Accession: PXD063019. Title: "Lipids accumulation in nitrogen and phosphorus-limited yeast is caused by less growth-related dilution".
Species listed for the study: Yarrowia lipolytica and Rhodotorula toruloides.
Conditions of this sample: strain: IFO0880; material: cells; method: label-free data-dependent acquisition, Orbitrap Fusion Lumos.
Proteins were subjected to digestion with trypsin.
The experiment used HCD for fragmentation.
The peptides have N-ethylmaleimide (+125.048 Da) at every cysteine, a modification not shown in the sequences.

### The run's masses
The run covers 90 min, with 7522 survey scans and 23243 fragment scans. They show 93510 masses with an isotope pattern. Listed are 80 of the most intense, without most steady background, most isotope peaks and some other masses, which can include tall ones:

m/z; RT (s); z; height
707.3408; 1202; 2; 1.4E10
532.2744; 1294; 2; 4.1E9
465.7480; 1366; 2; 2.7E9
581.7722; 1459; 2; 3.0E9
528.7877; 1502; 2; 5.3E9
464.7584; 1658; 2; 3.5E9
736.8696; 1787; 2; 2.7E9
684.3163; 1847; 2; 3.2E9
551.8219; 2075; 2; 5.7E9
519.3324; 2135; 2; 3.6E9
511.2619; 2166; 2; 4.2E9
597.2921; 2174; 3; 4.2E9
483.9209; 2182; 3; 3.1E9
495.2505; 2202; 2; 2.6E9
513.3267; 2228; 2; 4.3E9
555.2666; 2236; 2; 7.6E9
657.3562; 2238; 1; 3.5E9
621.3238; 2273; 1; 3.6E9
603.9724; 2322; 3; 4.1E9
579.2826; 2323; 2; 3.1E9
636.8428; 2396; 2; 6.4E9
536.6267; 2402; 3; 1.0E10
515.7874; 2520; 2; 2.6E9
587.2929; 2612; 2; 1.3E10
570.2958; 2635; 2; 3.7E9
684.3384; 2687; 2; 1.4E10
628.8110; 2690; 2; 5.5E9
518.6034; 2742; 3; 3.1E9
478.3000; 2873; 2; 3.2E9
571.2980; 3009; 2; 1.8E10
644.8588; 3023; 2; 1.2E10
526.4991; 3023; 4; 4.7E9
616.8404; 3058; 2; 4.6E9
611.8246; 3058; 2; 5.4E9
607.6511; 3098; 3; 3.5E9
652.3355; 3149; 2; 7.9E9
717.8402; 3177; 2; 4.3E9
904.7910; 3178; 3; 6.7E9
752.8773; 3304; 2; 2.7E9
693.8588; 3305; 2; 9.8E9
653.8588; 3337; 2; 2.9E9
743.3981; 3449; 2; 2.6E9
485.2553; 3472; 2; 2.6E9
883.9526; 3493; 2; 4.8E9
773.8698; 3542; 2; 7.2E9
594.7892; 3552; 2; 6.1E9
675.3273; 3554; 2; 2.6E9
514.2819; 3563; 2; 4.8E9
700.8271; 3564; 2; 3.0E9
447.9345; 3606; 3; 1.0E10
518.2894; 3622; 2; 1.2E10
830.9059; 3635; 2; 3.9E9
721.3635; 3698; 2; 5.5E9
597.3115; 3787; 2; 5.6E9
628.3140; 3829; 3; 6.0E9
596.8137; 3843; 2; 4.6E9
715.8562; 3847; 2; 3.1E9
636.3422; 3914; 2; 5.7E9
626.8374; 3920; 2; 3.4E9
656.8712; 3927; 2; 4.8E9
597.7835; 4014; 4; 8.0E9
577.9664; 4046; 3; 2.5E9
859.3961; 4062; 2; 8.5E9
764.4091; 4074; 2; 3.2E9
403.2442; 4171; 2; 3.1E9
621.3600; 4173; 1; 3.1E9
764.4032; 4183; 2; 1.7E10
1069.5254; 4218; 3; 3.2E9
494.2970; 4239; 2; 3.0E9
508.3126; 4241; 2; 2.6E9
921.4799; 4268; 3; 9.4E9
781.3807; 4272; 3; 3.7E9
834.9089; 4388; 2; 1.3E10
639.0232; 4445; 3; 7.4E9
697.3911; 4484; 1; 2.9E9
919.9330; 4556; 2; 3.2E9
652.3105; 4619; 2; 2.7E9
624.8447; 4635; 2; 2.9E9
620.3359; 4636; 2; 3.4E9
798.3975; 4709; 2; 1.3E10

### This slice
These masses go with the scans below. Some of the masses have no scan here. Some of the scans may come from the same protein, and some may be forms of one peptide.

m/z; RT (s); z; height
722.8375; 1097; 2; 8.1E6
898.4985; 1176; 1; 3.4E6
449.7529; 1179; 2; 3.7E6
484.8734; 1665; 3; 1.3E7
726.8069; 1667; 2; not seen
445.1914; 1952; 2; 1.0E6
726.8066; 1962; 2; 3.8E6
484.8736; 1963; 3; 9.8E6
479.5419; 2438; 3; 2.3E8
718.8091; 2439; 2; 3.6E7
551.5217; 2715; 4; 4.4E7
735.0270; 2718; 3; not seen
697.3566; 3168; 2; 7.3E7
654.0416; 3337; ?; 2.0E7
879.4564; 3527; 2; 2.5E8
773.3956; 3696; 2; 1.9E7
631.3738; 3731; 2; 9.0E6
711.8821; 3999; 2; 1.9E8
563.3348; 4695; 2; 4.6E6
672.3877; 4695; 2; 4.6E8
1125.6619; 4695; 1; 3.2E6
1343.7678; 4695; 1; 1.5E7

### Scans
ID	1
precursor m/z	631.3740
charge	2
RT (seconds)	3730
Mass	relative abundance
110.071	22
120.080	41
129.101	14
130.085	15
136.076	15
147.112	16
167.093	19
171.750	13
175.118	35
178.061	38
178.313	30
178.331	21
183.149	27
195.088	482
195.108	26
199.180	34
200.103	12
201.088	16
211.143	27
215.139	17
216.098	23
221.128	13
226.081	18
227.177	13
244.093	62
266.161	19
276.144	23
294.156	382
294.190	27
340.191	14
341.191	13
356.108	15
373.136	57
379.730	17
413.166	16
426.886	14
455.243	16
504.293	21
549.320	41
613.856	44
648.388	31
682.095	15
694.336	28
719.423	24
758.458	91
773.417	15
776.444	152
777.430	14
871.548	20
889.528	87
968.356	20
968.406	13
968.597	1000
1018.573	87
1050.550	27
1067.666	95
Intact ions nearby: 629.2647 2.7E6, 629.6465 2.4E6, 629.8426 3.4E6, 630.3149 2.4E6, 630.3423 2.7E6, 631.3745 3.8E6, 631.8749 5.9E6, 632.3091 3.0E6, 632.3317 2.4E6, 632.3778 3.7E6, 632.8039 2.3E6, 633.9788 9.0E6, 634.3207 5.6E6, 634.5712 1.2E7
Interpreted peaks: 110.071 [imm. H], 136.076 [imm. Y], 167.093 [a2], 175.118 [y1], 183.149 [int(PL-CO)], 195.088 [b2], 199.180 [int(LI-CO)], 211.143 [int(PL)], 227.177 [int(LI)], 266.161 [a3], 276.144 [b3-H2O], 294.156 [b3], 379.730 [y6++], 504.293 [b5], 758.458 [y6], 871.548 [y7], 968.597 [y8], 1067.666 [y9]
Ranked matches:
- GHVPLPPLIYR - firm
From: Fe2OG dioxygenase domain-containing protein (FGENESH: predicted gene_1.689, A0A0K3C7M7)

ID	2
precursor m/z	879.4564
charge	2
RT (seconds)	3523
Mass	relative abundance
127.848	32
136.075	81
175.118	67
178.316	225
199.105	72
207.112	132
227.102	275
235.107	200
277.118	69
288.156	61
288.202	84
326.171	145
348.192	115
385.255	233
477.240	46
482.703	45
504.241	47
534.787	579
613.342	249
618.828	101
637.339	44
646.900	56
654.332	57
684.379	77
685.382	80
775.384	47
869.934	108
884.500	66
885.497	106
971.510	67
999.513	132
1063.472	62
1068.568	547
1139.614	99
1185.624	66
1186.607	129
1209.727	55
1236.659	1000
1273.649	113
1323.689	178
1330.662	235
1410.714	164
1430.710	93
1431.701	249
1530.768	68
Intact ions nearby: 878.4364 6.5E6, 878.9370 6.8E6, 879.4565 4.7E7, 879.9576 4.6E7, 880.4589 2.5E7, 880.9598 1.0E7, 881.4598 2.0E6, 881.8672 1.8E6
Interpreted peaks: 136.075 [imm. Y], 175.118 [y1], 207.112 [a2], 235.107 [b2], 288.156 [int(LSS)], 288.202 [y2], 326.171 [int(DPL)], 348.192 [b3], 385.255 [y3], 504.241 [b5-H2O], 534.787 [y10++], 618.828 [y12++], 775.384 [y7], 971.510 [y9], 1068.568 [y10], 1139.614 [y11], 1236.659 [y12], 1323.689 [y13], 1410.714 [y14]
Ranked matches:
- AYLSSPAPPVTSSDPLR - firm
From: DASH complex subunit ASK1 (FGENESH: predicted gene_1.450, A0A0K3C4M6)

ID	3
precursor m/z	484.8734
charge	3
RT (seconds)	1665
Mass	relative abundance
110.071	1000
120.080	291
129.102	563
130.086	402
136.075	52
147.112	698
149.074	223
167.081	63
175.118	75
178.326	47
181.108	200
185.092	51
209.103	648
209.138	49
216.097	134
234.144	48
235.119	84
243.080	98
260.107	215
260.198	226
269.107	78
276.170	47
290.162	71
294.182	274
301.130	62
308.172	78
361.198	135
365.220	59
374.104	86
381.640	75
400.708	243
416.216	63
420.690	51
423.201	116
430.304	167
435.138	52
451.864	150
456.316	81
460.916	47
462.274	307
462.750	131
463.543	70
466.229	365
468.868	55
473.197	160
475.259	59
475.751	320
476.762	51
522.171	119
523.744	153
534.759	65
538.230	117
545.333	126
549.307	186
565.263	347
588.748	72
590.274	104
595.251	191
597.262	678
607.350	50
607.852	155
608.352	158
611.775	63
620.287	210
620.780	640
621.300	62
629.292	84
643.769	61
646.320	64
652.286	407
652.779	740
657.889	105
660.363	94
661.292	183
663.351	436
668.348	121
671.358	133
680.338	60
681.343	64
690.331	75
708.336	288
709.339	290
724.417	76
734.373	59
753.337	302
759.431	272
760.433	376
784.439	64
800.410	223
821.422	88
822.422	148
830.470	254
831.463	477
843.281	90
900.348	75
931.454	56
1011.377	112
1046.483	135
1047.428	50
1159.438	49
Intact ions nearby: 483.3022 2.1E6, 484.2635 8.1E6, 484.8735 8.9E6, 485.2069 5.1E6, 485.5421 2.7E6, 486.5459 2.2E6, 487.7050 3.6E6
Interpreted peaks: 110.071 [imm. H], 120.080 [imm. F], 129.102 [y1-H2O], 130.086 [y1-NH3], 147.112 [y1], 167.081 [int(SP-H2O)], 185.092 [int(SP)], 243.080 [b2-NH3], 260.107 [b2], 269.107 [int(MH)], 294.182 [y2], 365.220 [y3], 400.708 [y7++], 462.274 [y4], 463.543 [p-CH4SO+++], 466.229 [y8++], 522.171 [b4], 523.744 [y9++], 549.307 [y5], 565.263 [y10-CH4SO++], 588.748 [y10-NH3++], 597.262 [y10++], 629.292 [y11-CH4SO++], 646.320 [y6-NH3], 652.286 [y11-H2O++], 652.779 [y11-NH3++], 661.292 [y11++], 663.351 [y6], 800.410 [y7], 931.454 [y8], 1046.483 [y9], 1159.438 [b10]
Ranked matches:
- MQM[Oxidation]DMHNSPAFK - firm
From: Fe2OG dioxygenase domain-containing protein (AAT19DRAFT_14068, A0A2T0AAR1)

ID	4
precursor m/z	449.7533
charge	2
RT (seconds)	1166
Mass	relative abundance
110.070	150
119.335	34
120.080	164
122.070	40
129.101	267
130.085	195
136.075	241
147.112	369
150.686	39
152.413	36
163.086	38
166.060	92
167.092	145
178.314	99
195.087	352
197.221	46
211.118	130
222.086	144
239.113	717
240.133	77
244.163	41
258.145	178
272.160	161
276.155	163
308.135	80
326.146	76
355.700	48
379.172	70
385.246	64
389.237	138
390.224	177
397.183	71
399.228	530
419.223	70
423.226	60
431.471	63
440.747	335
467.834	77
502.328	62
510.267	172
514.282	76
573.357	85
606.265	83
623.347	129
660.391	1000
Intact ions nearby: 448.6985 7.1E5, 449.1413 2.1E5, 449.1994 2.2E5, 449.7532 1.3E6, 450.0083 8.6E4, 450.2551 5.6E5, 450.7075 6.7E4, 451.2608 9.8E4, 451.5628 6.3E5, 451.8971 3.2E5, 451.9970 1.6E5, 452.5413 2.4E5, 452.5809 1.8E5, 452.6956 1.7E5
Interpreted peaks: 110.070 [imm. H], 129.101 [y1-H2O], 130.085 [y1-NH3], 147.112 [y1], 211.118 [a2], 239.113 [b2], 258.145 [y2-H2O], 272.160 [int(SAL)], 276.155 [y2], 308.135 [b3-H2O], 326.146 [b3], 379.172 [b4-H2O], 385.246 [int(SALL)], 389.237 [y3], 390.224 [y7-H2O++], 397.183 [b4], 399.228 [y7++], 440.747 [p-H2O++], 502.328 [y4], 510.267 [b5], 573.357 [y5], 623.347 [b6], 660.391 [y6]
Ranked matches:
- THSALLEK - firm
From: DASH complex subunit ASK1 (FGENESH: predicted gene_1.450, A0A0K3C4M6)

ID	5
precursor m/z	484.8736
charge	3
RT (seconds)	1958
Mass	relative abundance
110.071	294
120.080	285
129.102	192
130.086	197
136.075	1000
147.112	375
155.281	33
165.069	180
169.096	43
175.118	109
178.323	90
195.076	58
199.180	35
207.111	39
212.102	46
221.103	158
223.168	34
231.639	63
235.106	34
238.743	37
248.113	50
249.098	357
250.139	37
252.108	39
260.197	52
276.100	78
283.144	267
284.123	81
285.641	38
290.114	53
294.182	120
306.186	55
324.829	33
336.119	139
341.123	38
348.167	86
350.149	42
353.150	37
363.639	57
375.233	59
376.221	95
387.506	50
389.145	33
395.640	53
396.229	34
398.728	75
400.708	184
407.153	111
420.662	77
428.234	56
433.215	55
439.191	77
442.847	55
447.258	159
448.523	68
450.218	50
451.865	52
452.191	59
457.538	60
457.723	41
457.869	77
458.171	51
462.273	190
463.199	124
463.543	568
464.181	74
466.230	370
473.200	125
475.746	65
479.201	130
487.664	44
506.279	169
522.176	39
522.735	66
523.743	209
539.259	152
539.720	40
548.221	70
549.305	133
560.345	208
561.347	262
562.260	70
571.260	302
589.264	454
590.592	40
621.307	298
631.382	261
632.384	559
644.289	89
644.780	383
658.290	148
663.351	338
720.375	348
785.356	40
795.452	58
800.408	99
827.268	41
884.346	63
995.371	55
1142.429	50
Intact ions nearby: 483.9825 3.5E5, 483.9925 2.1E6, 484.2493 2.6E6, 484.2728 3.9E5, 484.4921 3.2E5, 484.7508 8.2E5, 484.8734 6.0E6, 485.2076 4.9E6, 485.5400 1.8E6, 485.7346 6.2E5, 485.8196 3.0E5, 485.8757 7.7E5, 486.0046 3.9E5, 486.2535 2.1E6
Same precursor as scan 3, but 5 min later. A modification may sit on another residue here, which would move the fragments between the two sites. The peaks in common include scan 3's y2, y4, y5, y6, y7, y7++, y8++ and y9++.
Interpreted peaks: 110.071 [imm. H], 120.080 [imm. F], 129.102 [y1-H2O], 130.086 [y1-NH3], 147.112 [y1], 212.102 [b2-CH4SO], 231.639 [y4++], 276.100 [b2], 294.182 [y2], 395.640 [b6++], 400.708 [y7++], 458.171 [b4-CH4SO], 462.273 [y4], 463.543 [p-CH4SO+++], 466.230 [y8++], 479.201 [p-NH3+++], 487.664 [b8-NH3++], 522.176 [b4], 523.743 [y9++], 549.305 [y5], 589.264 [y10++], 644.289 [y11-H2O++], 644.780 [y11-NH3++], 663.351 [y6], 800.408 [y7]
Ranked matches:
- M[Oxidation]QMDMHNSPAFK - firm
From: Fe2OG dioxygenase domain-containing protein (AAT19DRAFT_14068, A0A2T0AAR1)
Probably co-isolated: DGYALAAGTK [z=2] - 336.119 [b3], 376.221 [y4], 447.258 [y5], 560.345 [y6], 631.382 [y7]

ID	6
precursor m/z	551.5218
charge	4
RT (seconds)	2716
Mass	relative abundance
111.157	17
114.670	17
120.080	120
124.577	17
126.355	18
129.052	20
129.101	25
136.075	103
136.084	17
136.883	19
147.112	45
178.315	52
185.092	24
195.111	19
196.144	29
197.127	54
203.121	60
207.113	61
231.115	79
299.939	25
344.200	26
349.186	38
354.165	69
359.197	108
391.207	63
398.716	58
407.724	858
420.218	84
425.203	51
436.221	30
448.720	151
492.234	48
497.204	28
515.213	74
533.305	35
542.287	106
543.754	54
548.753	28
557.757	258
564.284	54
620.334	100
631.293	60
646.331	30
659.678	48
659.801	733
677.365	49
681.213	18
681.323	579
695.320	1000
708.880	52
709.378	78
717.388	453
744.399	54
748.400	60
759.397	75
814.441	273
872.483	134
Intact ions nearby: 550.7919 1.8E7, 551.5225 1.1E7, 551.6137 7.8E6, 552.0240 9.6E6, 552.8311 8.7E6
Interpreted peaks: 120.080 [imm. F], 185.092 [int(PS)], 195.111 [int(PP)], 349.186 [y3], 359.197 [y7++], 391.207 [b7++], 398.716 [y8-H2O++], 407.724 [y8++], 420.218 [y4], 448.720 [b8++], 492.234 [b9++], 533.305 [y5], 548.753 [b10-H2O++], 557.757 [b10++], 620.334 [y6], 631.293 [b11++], 659.801 [b12++], 695.320 [b13++], 717.388 [y7], 814.441 [y8]
Ranked matches:
- RRPGAQDDSMFGAPPSIASSR - firm
From: DASH complex subunit ASK1 (FGENESH: predicted gene_1.450, A0A0K3C4M6)

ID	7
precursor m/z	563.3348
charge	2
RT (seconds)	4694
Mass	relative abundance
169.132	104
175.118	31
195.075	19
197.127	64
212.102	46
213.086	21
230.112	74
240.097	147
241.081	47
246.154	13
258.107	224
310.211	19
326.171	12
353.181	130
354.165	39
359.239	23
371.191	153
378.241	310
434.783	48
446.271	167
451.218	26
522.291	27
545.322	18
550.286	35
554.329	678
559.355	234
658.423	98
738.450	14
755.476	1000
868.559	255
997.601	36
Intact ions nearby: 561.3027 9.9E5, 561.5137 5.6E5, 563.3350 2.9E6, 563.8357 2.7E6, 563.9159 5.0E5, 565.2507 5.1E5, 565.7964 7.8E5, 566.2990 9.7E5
Interpreted peaks: 169.132 [int(PV-CO)], 175.118 [y1], 197.127 [int(PV)], 230.112 [a2], 240.097 [b2-H2O], 241.081 [b2-NH3], 246.154 [y2], 258.107 [b2], 310.211 [int(LPV)], 353.181 [b3-H2O], 354.165 [b3-NH3], 359.239 [y3], 371.191 [b3], 378.241 [y7++], 434.783 [y8++], 446.271 [y4], 451.218 [b4-NH3], 550.286 [b5-NH3], 554.329 [p-H2O++], 559.355 [y5], 658.423 [y6], 738.450 [y7-NH3], 755.476 [y7], 868.559 [y8], 997.601 [y9]
Ranked matches:
- QELPVISLAR - firm
From: Fe2OG dioxygenase domain-containing protein (AAT19DRAFT_14068, A0A2T0AAR1)

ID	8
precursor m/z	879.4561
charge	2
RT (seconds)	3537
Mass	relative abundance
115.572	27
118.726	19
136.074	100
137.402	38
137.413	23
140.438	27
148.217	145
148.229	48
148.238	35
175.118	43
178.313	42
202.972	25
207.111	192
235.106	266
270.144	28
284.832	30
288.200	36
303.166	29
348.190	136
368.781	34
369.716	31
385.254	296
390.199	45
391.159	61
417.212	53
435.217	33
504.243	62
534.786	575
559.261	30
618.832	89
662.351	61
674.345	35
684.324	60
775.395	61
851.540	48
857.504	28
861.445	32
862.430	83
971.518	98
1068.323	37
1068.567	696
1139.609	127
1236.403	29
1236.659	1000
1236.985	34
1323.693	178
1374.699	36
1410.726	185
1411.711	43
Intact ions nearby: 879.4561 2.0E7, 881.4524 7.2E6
The same precursor as scan 2 and at about the same time. Recurring here: that scan's y9, y10, y10++, y11, y12, y12++, y13 and y14.
Interpreted peaks: 136.074 [imm. Y], 175.118 [y1], 207.111 [a2], 235.106 [b2], 288.200 [y2], 348.190 [b3], 385.254 [y3], 417.212 [b4-H2O], 435.217 [b4], 504.243 [b5-H2O], 534.786 [y10++], 618.832 [y12++], 662.351 [y13++], 674.345 [y6], 775.395 [y7], 971.518 [y9], 1068.567 [y10], 1139.609 [y11], 1236.659 [y12], 1323.693 [y13], 1410.726 [y14]
Ranked matches:
- AYLSSPAPPVTSSDPLR - firm
From: DASH complex subunit ASK1 (FGENESH: predicted gene_1.450, A0A0K3C4M6)

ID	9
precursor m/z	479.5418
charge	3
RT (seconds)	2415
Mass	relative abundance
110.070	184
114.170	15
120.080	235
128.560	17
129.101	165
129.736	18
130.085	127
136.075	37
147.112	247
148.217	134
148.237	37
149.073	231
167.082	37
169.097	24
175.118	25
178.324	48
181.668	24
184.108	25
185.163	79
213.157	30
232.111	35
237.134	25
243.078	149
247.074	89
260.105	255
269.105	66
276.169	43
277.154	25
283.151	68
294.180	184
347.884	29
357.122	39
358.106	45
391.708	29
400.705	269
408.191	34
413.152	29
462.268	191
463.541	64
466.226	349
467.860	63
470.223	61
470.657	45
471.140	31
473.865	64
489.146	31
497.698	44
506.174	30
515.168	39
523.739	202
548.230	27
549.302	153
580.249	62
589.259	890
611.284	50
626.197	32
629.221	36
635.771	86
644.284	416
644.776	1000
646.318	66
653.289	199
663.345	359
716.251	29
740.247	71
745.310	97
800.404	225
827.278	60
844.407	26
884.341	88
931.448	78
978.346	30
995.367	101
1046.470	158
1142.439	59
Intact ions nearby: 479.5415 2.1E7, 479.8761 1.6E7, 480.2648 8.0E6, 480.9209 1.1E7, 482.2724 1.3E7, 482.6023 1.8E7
Relative to scan 3, this peptide measures about 15.99 Da lighter. Recurring here: scan 3's y5, y6, y7, y7++, y8, y8++, y9 and y9++. Shifted by that mass, divided by the ion's charge: scan 3's b4 to 506.174, y10++ to 589.259, y11++ to 653.289.
Interpreted peaks: 110.070 [imm. H], 120.080 [imm. F], 129.101 [y1-H2O], 130.085 [y1-NH3], 147.112 [y1], 169.097 [int(PA)], 232.111 [a2], 243.078 [b2-NH3], 247.074 [int(MD)], 260.105 [b2], 269.105 [int(MH)], 276.169 [y2-H2O], 277.154 [y2-NH3], 294.180 [y2], 400.705 [y7++], 462.268 [y4], 466.226 [y8++], 473.865 [p-NH3+++], 489.146 [b4-NH3], 506.174 [b4], 523.739 [y9++], 549.302 [y5], 580.249 [y10-H2O++], 589.259 [y10++], 644.284 [y11-H2O++], 644.776 [y11-NH3++], 646.318 [y6-NH3], 653.289 [y11++], 663.345 [y6], 800.404 [y7], 931.448 [y8], 1046.470 [y9]
Ranked matches:
- MQMDMHNSPAFK - firm
From: Fe2OG dioxygenase domain-containing protein (AAT19DRAFT_14068, A0A2T0AAR1)

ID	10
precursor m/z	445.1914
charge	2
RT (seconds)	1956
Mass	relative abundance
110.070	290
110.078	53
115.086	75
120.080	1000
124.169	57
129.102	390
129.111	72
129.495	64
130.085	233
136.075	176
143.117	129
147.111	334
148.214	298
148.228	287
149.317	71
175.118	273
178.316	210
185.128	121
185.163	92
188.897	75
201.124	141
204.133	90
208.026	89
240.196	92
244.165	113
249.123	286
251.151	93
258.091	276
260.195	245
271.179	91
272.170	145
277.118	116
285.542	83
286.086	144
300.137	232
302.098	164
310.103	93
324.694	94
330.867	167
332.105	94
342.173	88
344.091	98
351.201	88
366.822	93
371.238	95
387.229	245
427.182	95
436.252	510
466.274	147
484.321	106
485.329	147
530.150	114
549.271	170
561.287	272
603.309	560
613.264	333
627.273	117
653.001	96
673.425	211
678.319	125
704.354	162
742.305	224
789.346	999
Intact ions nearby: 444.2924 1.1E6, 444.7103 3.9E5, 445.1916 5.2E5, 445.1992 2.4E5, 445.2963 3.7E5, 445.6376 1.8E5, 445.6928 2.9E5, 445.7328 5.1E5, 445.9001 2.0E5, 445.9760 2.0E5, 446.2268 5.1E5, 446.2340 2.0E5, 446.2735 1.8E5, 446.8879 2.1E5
Interpreted peaks: 120.080 [imm. F], 129.102 [y1-H2O], 130.085 [y1-NH3], 147.111 [y1], 204.133 [y2], 249.123 [a2], 277.118 [b2], 351.201 [y3], 613.264 [y5], 742.305 [y6]
Ranked matches:
- FEDM[Oxidation]FGK - fair
From: DASH complex subunit ASK1 (FGENESH: predicted gene_1.450, A0A0K3C4M6), if the peptide is right

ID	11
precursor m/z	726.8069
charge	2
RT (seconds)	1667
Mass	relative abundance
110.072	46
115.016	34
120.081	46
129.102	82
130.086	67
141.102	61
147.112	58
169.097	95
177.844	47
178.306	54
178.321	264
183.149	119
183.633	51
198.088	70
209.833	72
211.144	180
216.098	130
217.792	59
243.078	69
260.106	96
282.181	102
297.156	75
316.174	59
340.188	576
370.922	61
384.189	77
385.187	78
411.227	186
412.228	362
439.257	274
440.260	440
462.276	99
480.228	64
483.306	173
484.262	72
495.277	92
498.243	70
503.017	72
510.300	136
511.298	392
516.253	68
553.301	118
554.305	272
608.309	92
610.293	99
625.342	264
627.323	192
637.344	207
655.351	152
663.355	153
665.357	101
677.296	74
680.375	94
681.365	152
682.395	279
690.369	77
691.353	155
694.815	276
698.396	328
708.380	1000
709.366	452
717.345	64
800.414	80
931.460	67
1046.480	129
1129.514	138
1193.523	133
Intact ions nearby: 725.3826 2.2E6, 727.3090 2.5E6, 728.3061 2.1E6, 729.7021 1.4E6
Same neutral mass as scan 5, in a different charge state, but 5 min earlier. A modification may sit on another residue here, which would move the fragments between the two sites. Recurring here: that scan's y1, y4, y6 and y7.
Interpreted peaks: 110.072 [imm. H], 120.081 [imm. F], 130.086 [y1-NH3], 147.112 [y1], 243.078 [b2-NH3], 260.106 [b2], 462.276 [y4], 663.355 [y6], 694.815 [p-CH4SO++], 800.414 [y7], 931.460 [y8], 1046.480 [y9], 1193.523 [y10]
Ranked matches:
- MQM[Oxidation]DMHNSPAFK - good
From: Fe2OG dioxygenase domain-containing protein (AAT19DRAFT_14068, A0A2T0AAR1)

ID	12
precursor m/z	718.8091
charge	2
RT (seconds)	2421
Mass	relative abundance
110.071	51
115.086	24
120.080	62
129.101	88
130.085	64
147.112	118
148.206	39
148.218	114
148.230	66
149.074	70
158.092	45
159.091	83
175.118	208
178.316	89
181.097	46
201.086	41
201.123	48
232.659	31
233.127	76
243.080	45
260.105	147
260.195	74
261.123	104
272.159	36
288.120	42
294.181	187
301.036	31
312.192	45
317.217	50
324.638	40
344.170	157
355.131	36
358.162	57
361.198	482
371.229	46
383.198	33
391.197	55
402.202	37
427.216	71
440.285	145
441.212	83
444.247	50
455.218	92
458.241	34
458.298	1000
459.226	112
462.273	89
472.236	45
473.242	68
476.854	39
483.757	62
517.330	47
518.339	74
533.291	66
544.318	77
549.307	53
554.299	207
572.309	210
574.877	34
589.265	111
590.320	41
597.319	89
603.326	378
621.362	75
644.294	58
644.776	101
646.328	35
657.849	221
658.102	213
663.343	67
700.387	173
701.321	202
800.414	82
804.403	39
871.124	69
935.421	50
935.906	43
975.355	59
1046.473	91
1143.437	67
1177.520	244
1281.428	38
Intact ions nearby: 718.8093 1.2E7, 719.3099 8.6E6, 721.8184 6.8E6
Same neutral mass as scan 9, at another charge and at about the same time. Shared peaks include scan 9's y1, y2, y4, y5, y6, y7, y9 and y10++.
Interpreted peaks: 110.071 [imm. H], 120.080 [imm. F], 129.101 [y1-H2O], 130.085 [y1-NH3], 147.112 [y1], 243.080 [b2-NH3], 260.105 [b2], 294.181 [y2], 462.273 [y4], 549.307 [y5], 589.265 [y10++], 644.294 [y11-H2O++], 644.776 [y11-NH3++], 646.328 [y6-NH3], 663.343 [y6], 800.414 [y7], 975.355 [b8], 1046.473 [y9], 1143.437 [b10], 1177.520 [y10]
Ranked matches:
- MQMDMHNSPAFK - firm
From: Fe2OG dioxygenase domain-containing protein (AAT19DRAFT_14068, A0A2T0AAR1)

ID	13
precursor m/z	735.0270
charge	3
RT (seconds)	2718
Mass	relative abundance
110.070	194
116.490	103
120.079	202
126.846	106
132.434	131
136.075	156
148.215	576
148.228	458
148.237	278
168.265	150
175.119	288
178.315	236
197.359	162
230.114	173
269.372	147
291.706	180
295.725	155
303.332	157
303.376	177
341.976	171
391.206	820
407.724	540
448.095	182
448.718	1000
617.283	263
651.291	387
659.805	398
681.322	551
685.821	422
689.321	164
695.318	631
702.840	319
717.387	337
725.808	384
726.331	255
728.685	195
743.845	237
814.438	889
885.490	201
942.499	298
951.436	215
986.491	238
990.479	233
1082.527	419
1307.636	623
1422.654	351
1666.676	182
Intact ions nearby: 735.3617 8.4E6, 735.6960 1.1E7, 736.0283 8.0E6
Same neutral mass as scan 6, in a different charge state and at about the same time. The peaks in common include that scan's b7++, b8++, b12++, b13++, y7, y8 and y8++.
Interpreted peaks: 120.079 [imm. F], 175.119 [y1], 391.206 [b7++], 407.724 [y8++], 448.718 [b8++], 651.291 [b12-NH3++], 659.805 [b12++], 695.318 [b13++], 717.387 [y7], 743.845 [b14++], 814.438 [y8], 942.499 [y10], 1307.636 [y13], 1422.654 [y14]
Ranked matches:
- RRPGAQDDSMFGAPPSIASSR - good
From: DASH complex subunit ASK1 (FGENESH: predicted gene_1.450, A0A0K3C4M6)

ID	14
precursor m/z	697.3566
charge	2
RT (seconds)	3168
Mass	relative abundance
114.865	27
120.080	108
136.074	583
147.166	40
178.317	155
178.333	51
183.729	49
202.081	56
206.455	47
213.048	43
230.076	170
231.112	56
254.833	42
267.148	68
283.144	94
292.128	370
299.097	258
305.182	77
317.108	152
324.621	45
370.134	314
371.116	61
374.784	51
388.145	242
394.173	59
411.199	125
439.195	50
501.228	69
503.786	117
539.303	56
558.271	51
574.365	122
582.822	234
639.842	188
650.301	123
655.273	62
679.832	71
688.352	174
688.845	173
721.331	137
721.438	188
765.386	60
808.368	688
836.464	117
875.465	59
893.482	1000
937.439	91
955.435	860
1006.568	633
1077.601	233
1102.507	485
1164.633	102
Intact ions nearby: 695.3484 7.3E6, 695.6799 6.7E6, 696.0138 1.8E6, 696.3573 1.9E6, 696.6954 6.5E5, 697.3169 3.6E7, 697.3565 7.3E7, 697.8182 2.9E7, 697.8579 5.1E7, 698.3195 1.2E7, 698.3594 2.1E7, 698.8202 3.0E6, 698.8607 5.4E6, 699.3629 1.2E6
Interpreted peaks: 120.080 [imm. F], 202.081 [a2], 213.048 [b2-NH3], 230.076 [b2], 299.097 [b3-H2O], 317.108 [b3], 370.134 [b4-H2O], 371.116 [b4-NH3], 388.145 [b4], 501.228 [b5], 503.786 [y9++], 539.303 [y10++], 574.365 [y5], 582.822 [y11++], 639.842 [y12++], 655.273 [b7-H2O], 688.352 [p-H2O++], 688.845 [p-NH3++], 721.438 [y6], 836.464 [y7], 875.465 [y8-H2O], 893.482 [y8], 1006.568 [y9], 1077.601 [y10], 1164.633 [y11]
Ranked matches:
- DNSALGDFSALRK - firm
From: DASH complex subunit ASK1 (FGENESH: predicted gene_1.450, A0A0K3C4M6)
Probably co-isolated: AGYFFSATEDGTK [z=2] - 292.128 [b3], 305.182 [y3], 439.195 [b4], 650.301 [y6], 721.331 [y7], 808.368 [y8], 955.435 [y9], 1102.507 [y10]

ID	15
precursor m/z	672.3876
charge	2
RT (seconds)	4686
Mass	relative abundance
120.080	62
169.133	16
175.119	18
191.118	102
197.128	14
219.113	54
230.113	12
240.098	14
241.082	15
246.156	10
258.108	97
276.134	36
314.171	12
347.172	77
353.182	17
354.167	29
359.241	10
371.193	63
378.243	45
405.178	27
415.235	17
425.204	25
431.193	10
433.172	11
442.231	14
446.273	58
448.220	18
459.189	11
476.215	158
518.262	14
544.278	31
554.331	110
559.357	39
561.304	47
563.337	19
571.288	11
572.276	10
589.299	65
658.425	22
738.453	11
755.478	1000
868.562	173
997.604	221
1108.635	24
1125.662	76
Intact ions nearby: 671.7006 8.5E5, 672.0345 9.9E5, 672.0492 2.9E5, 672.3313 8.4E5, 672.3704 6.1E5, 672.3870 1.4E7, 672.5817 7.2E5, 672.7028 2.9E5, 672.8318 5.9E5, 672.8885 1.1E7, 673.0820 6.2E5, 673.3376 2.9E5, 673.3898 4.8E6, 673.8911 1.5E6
Compared with scan 7, this peptide measures about 218.11 Da heavier. The two peak together, so the shorter may have broken off the longer in the ion source. Shared peaks include that scan's y3, y4, y5, y6, y7, y7++, y8 and y9. Moved by the same mass: that scan's b2 to 476.215 (b4 here), b3 to 589.299 (b5 here).
Interpreted peaks: 120.080 [imm. F], 169.133 [int(PV-CO)], 175.119 [y1], 191.118 [a2], 197.128 [int(PV)], 219.113 [b2], 230.113 [int(QE-CO)], 240.098 [int(QE-H2O)], 246.156 [y2], 258.108 [int(QE)], 276.134 [int(FQ)], 347.172 [b3], 353.182 [int(QEL-H2O)], 359.241 [y3], 371.193 [int(QEL)], 378.243 [y7++], 405.178 [int(FQE)], 446.273 [y4], 448.220 [a4], 459.189 [b4-NH3], 476.215 [b4], 518.262 [int(FQEL)], 554.331 [y10-H2O++], 559.357 [y5], 561.304 [a5], 563.337 [y10++], 571.288 [b5-H2O], 572.276 [b5-NH3], 589.299 [b5], 658.425 [y6], 738.453 [y7-NH3], 755.478 [y7], 868.562 [y8], 997.604 [y9], 1108.635 [y10-NH3], 1125.662 [y10]
Ranked matches:
- AFQELPVISLAR - firm
From: Fe2OG dioxygenase domain-containing protein (AAT19DRAFT_14068, A0A2T0AAR1)

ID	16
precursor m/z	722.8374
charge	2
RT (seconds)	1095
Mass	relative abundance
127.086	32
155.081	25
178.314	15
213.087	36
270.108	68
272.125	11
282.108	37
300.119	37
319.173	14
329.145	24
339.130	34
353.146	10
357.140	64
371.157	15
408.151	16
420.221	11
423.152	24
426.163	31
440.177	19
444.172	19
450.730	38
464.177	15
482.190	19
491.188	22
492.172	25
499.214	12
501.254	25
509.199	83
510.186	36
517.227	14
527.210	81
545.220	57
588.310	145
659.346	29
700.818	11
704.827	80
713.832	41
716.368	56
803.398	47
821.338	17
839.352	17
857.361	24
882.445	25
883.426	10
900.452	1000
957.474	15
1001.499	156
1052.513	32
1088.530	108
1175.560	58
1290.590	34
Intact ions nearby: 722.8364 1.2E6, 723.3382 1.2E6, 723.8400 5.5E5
Interpreted peaks: 127.086 [a2], 155.081 [b2], 213.087 [int(PD)], 270.108 [b3], 282.108 [int(PDS-H2O)], 300.119 [int(PDS)], 319.173 [y3], 329.145 [a4], 339.130 [b4-H2O], 357.140 [b4], 420.221 [y4], 426.163 [b5-H2O], 444.172 [b5], 450.730 [y10++], 501.254 [y11++], 517.227 [a6], 527.210 [b6-H2O], 545.220 [b6], 588.310 [y6], 659.346 [y7], 713.832 [p-H2O++], 716.368 [y8], 803.398 [y9], 839.352 [b10-H2O], 857.361 [b10], 882.445 [y10-H2O], 883.426 [y10-NH3], 900.452 [y10], 1001.499 [y11], 1088.530 [y12], 1175.560 [y13], 1290.590 [y14]
Ranked matches:
- GPDSSTPSGAPATGSR - firm
From: DASH complex subunit ASK1 (FGENESH: predicted gene_1.450, A0A0K3C4M6)

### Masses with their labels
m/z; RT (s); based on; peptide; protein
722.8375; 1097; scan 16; GPDSSTPSGAPATGSR; DASH complex subunit ASK1 (A0A0K3C4M6)
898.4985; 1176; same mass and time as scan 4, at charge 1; THSALLEK; DASH complex subunit ASK1 (A0A0K3C4M6)
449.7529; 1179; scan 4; THSALLEK; DASH complex subunit ASK1 (A0A0K3C4M6)
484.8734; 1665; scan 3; MQM[Oxidation]DMHNSPAFK; Fe2OG dioxygenase domain-containing protein (A0A2T0AAR1)
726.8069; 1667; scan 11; MQM[Oxidation]DMHNSPAFK; Fe2OG dioxygenase domain-containing protein (A0A2T0AAR1)
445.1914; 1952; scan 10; FEDM[Oxidation]FGK (uncertain); DASH complex subunit ASK1 (A0A0K3C4M6), if the peptide is right
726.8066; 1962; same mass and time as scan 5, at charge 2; M[Oxidation]QMDMHNSPAFK; Fe2OG dioxygenase domain-containing protein (A0A2T0AAR1)
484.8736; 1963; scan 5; M[Oxidation]QMDMHNSPAFK; Fe2OG dioxygenase domain-containing protein (A0A2T0AAR1)
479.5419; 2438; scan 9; MQMDMHNSPAFK; Fe2OG dioxygenase domain-containing protein (A0A2T0AAR1)
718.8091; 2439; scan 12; MQMDMHNSPAFK; Fe2OG dioxygenase domain-containing protein (A0A2T0AAR1)
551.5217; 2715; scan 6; RRPGAQDDSMFGAPPSIASSR; DASH complex subunit ASK1 (A0A0K3C4M6)
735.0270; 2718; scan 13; RRPGAQDDSMFGAPPSIASSR; DASH complex subunit ASK1 (A0A0K3C4M6)
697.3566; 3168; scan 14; DNSALGDFSALRK; DASH complex subunit ASK1 (A0A0K3C4M6)
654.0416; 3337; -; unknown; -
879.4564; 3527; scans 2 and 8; AYLSSPAPPVTSSDPLR; DASH complex subunit ASK1 (A0A0K3C4M6)
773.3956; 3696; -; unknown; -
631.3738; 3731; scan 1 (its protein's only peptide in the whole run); GHVPLPPLIYR; Fe2OG dioxygenase domain-containing protein (A0A0K3C7M7) (rests on one peptide)
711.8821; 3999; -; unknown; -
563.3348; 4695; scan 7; QELPVISLAR; Fe2OG dioxygenase domain-containing protein (A0A2T0AAR1)
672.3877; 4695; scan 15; AFQELPVISLAR; Fe2OG dioxygenase domain-containing protein (A0A2T0AAR1)
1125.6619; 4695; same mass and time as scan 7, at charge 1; QELPVISLAR; Fe2OG dioxygenase domain-containing protein (A0A2T0AAR1)
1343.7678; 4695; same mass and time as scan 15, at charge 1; AFQELPVISLAR; Fe2OG dioxygenase domain-containing protein (A0A2T0AAR1)

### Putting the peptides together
- Scans 2, 4, 6, 8, 13, 14 and 16: 5 peptides of DASH complex subunit ASK1 (FGENESH: predicted gene_1.450, A0A0K3C4M6). These scans cover residues 186-198, 262-269, 286-301 and 332-369 of its 691 residues. Scan 10 may belong here too.
- Scans 3, 5, 7, 9, 11, 12 and 15: 3 peptides of Fe2OG dioxygenase domain-containing protein (AAT19DRAFT_14068, A0A2T0AAR1). These scans cover residues 122-133 and 190-201 of its 433 residues.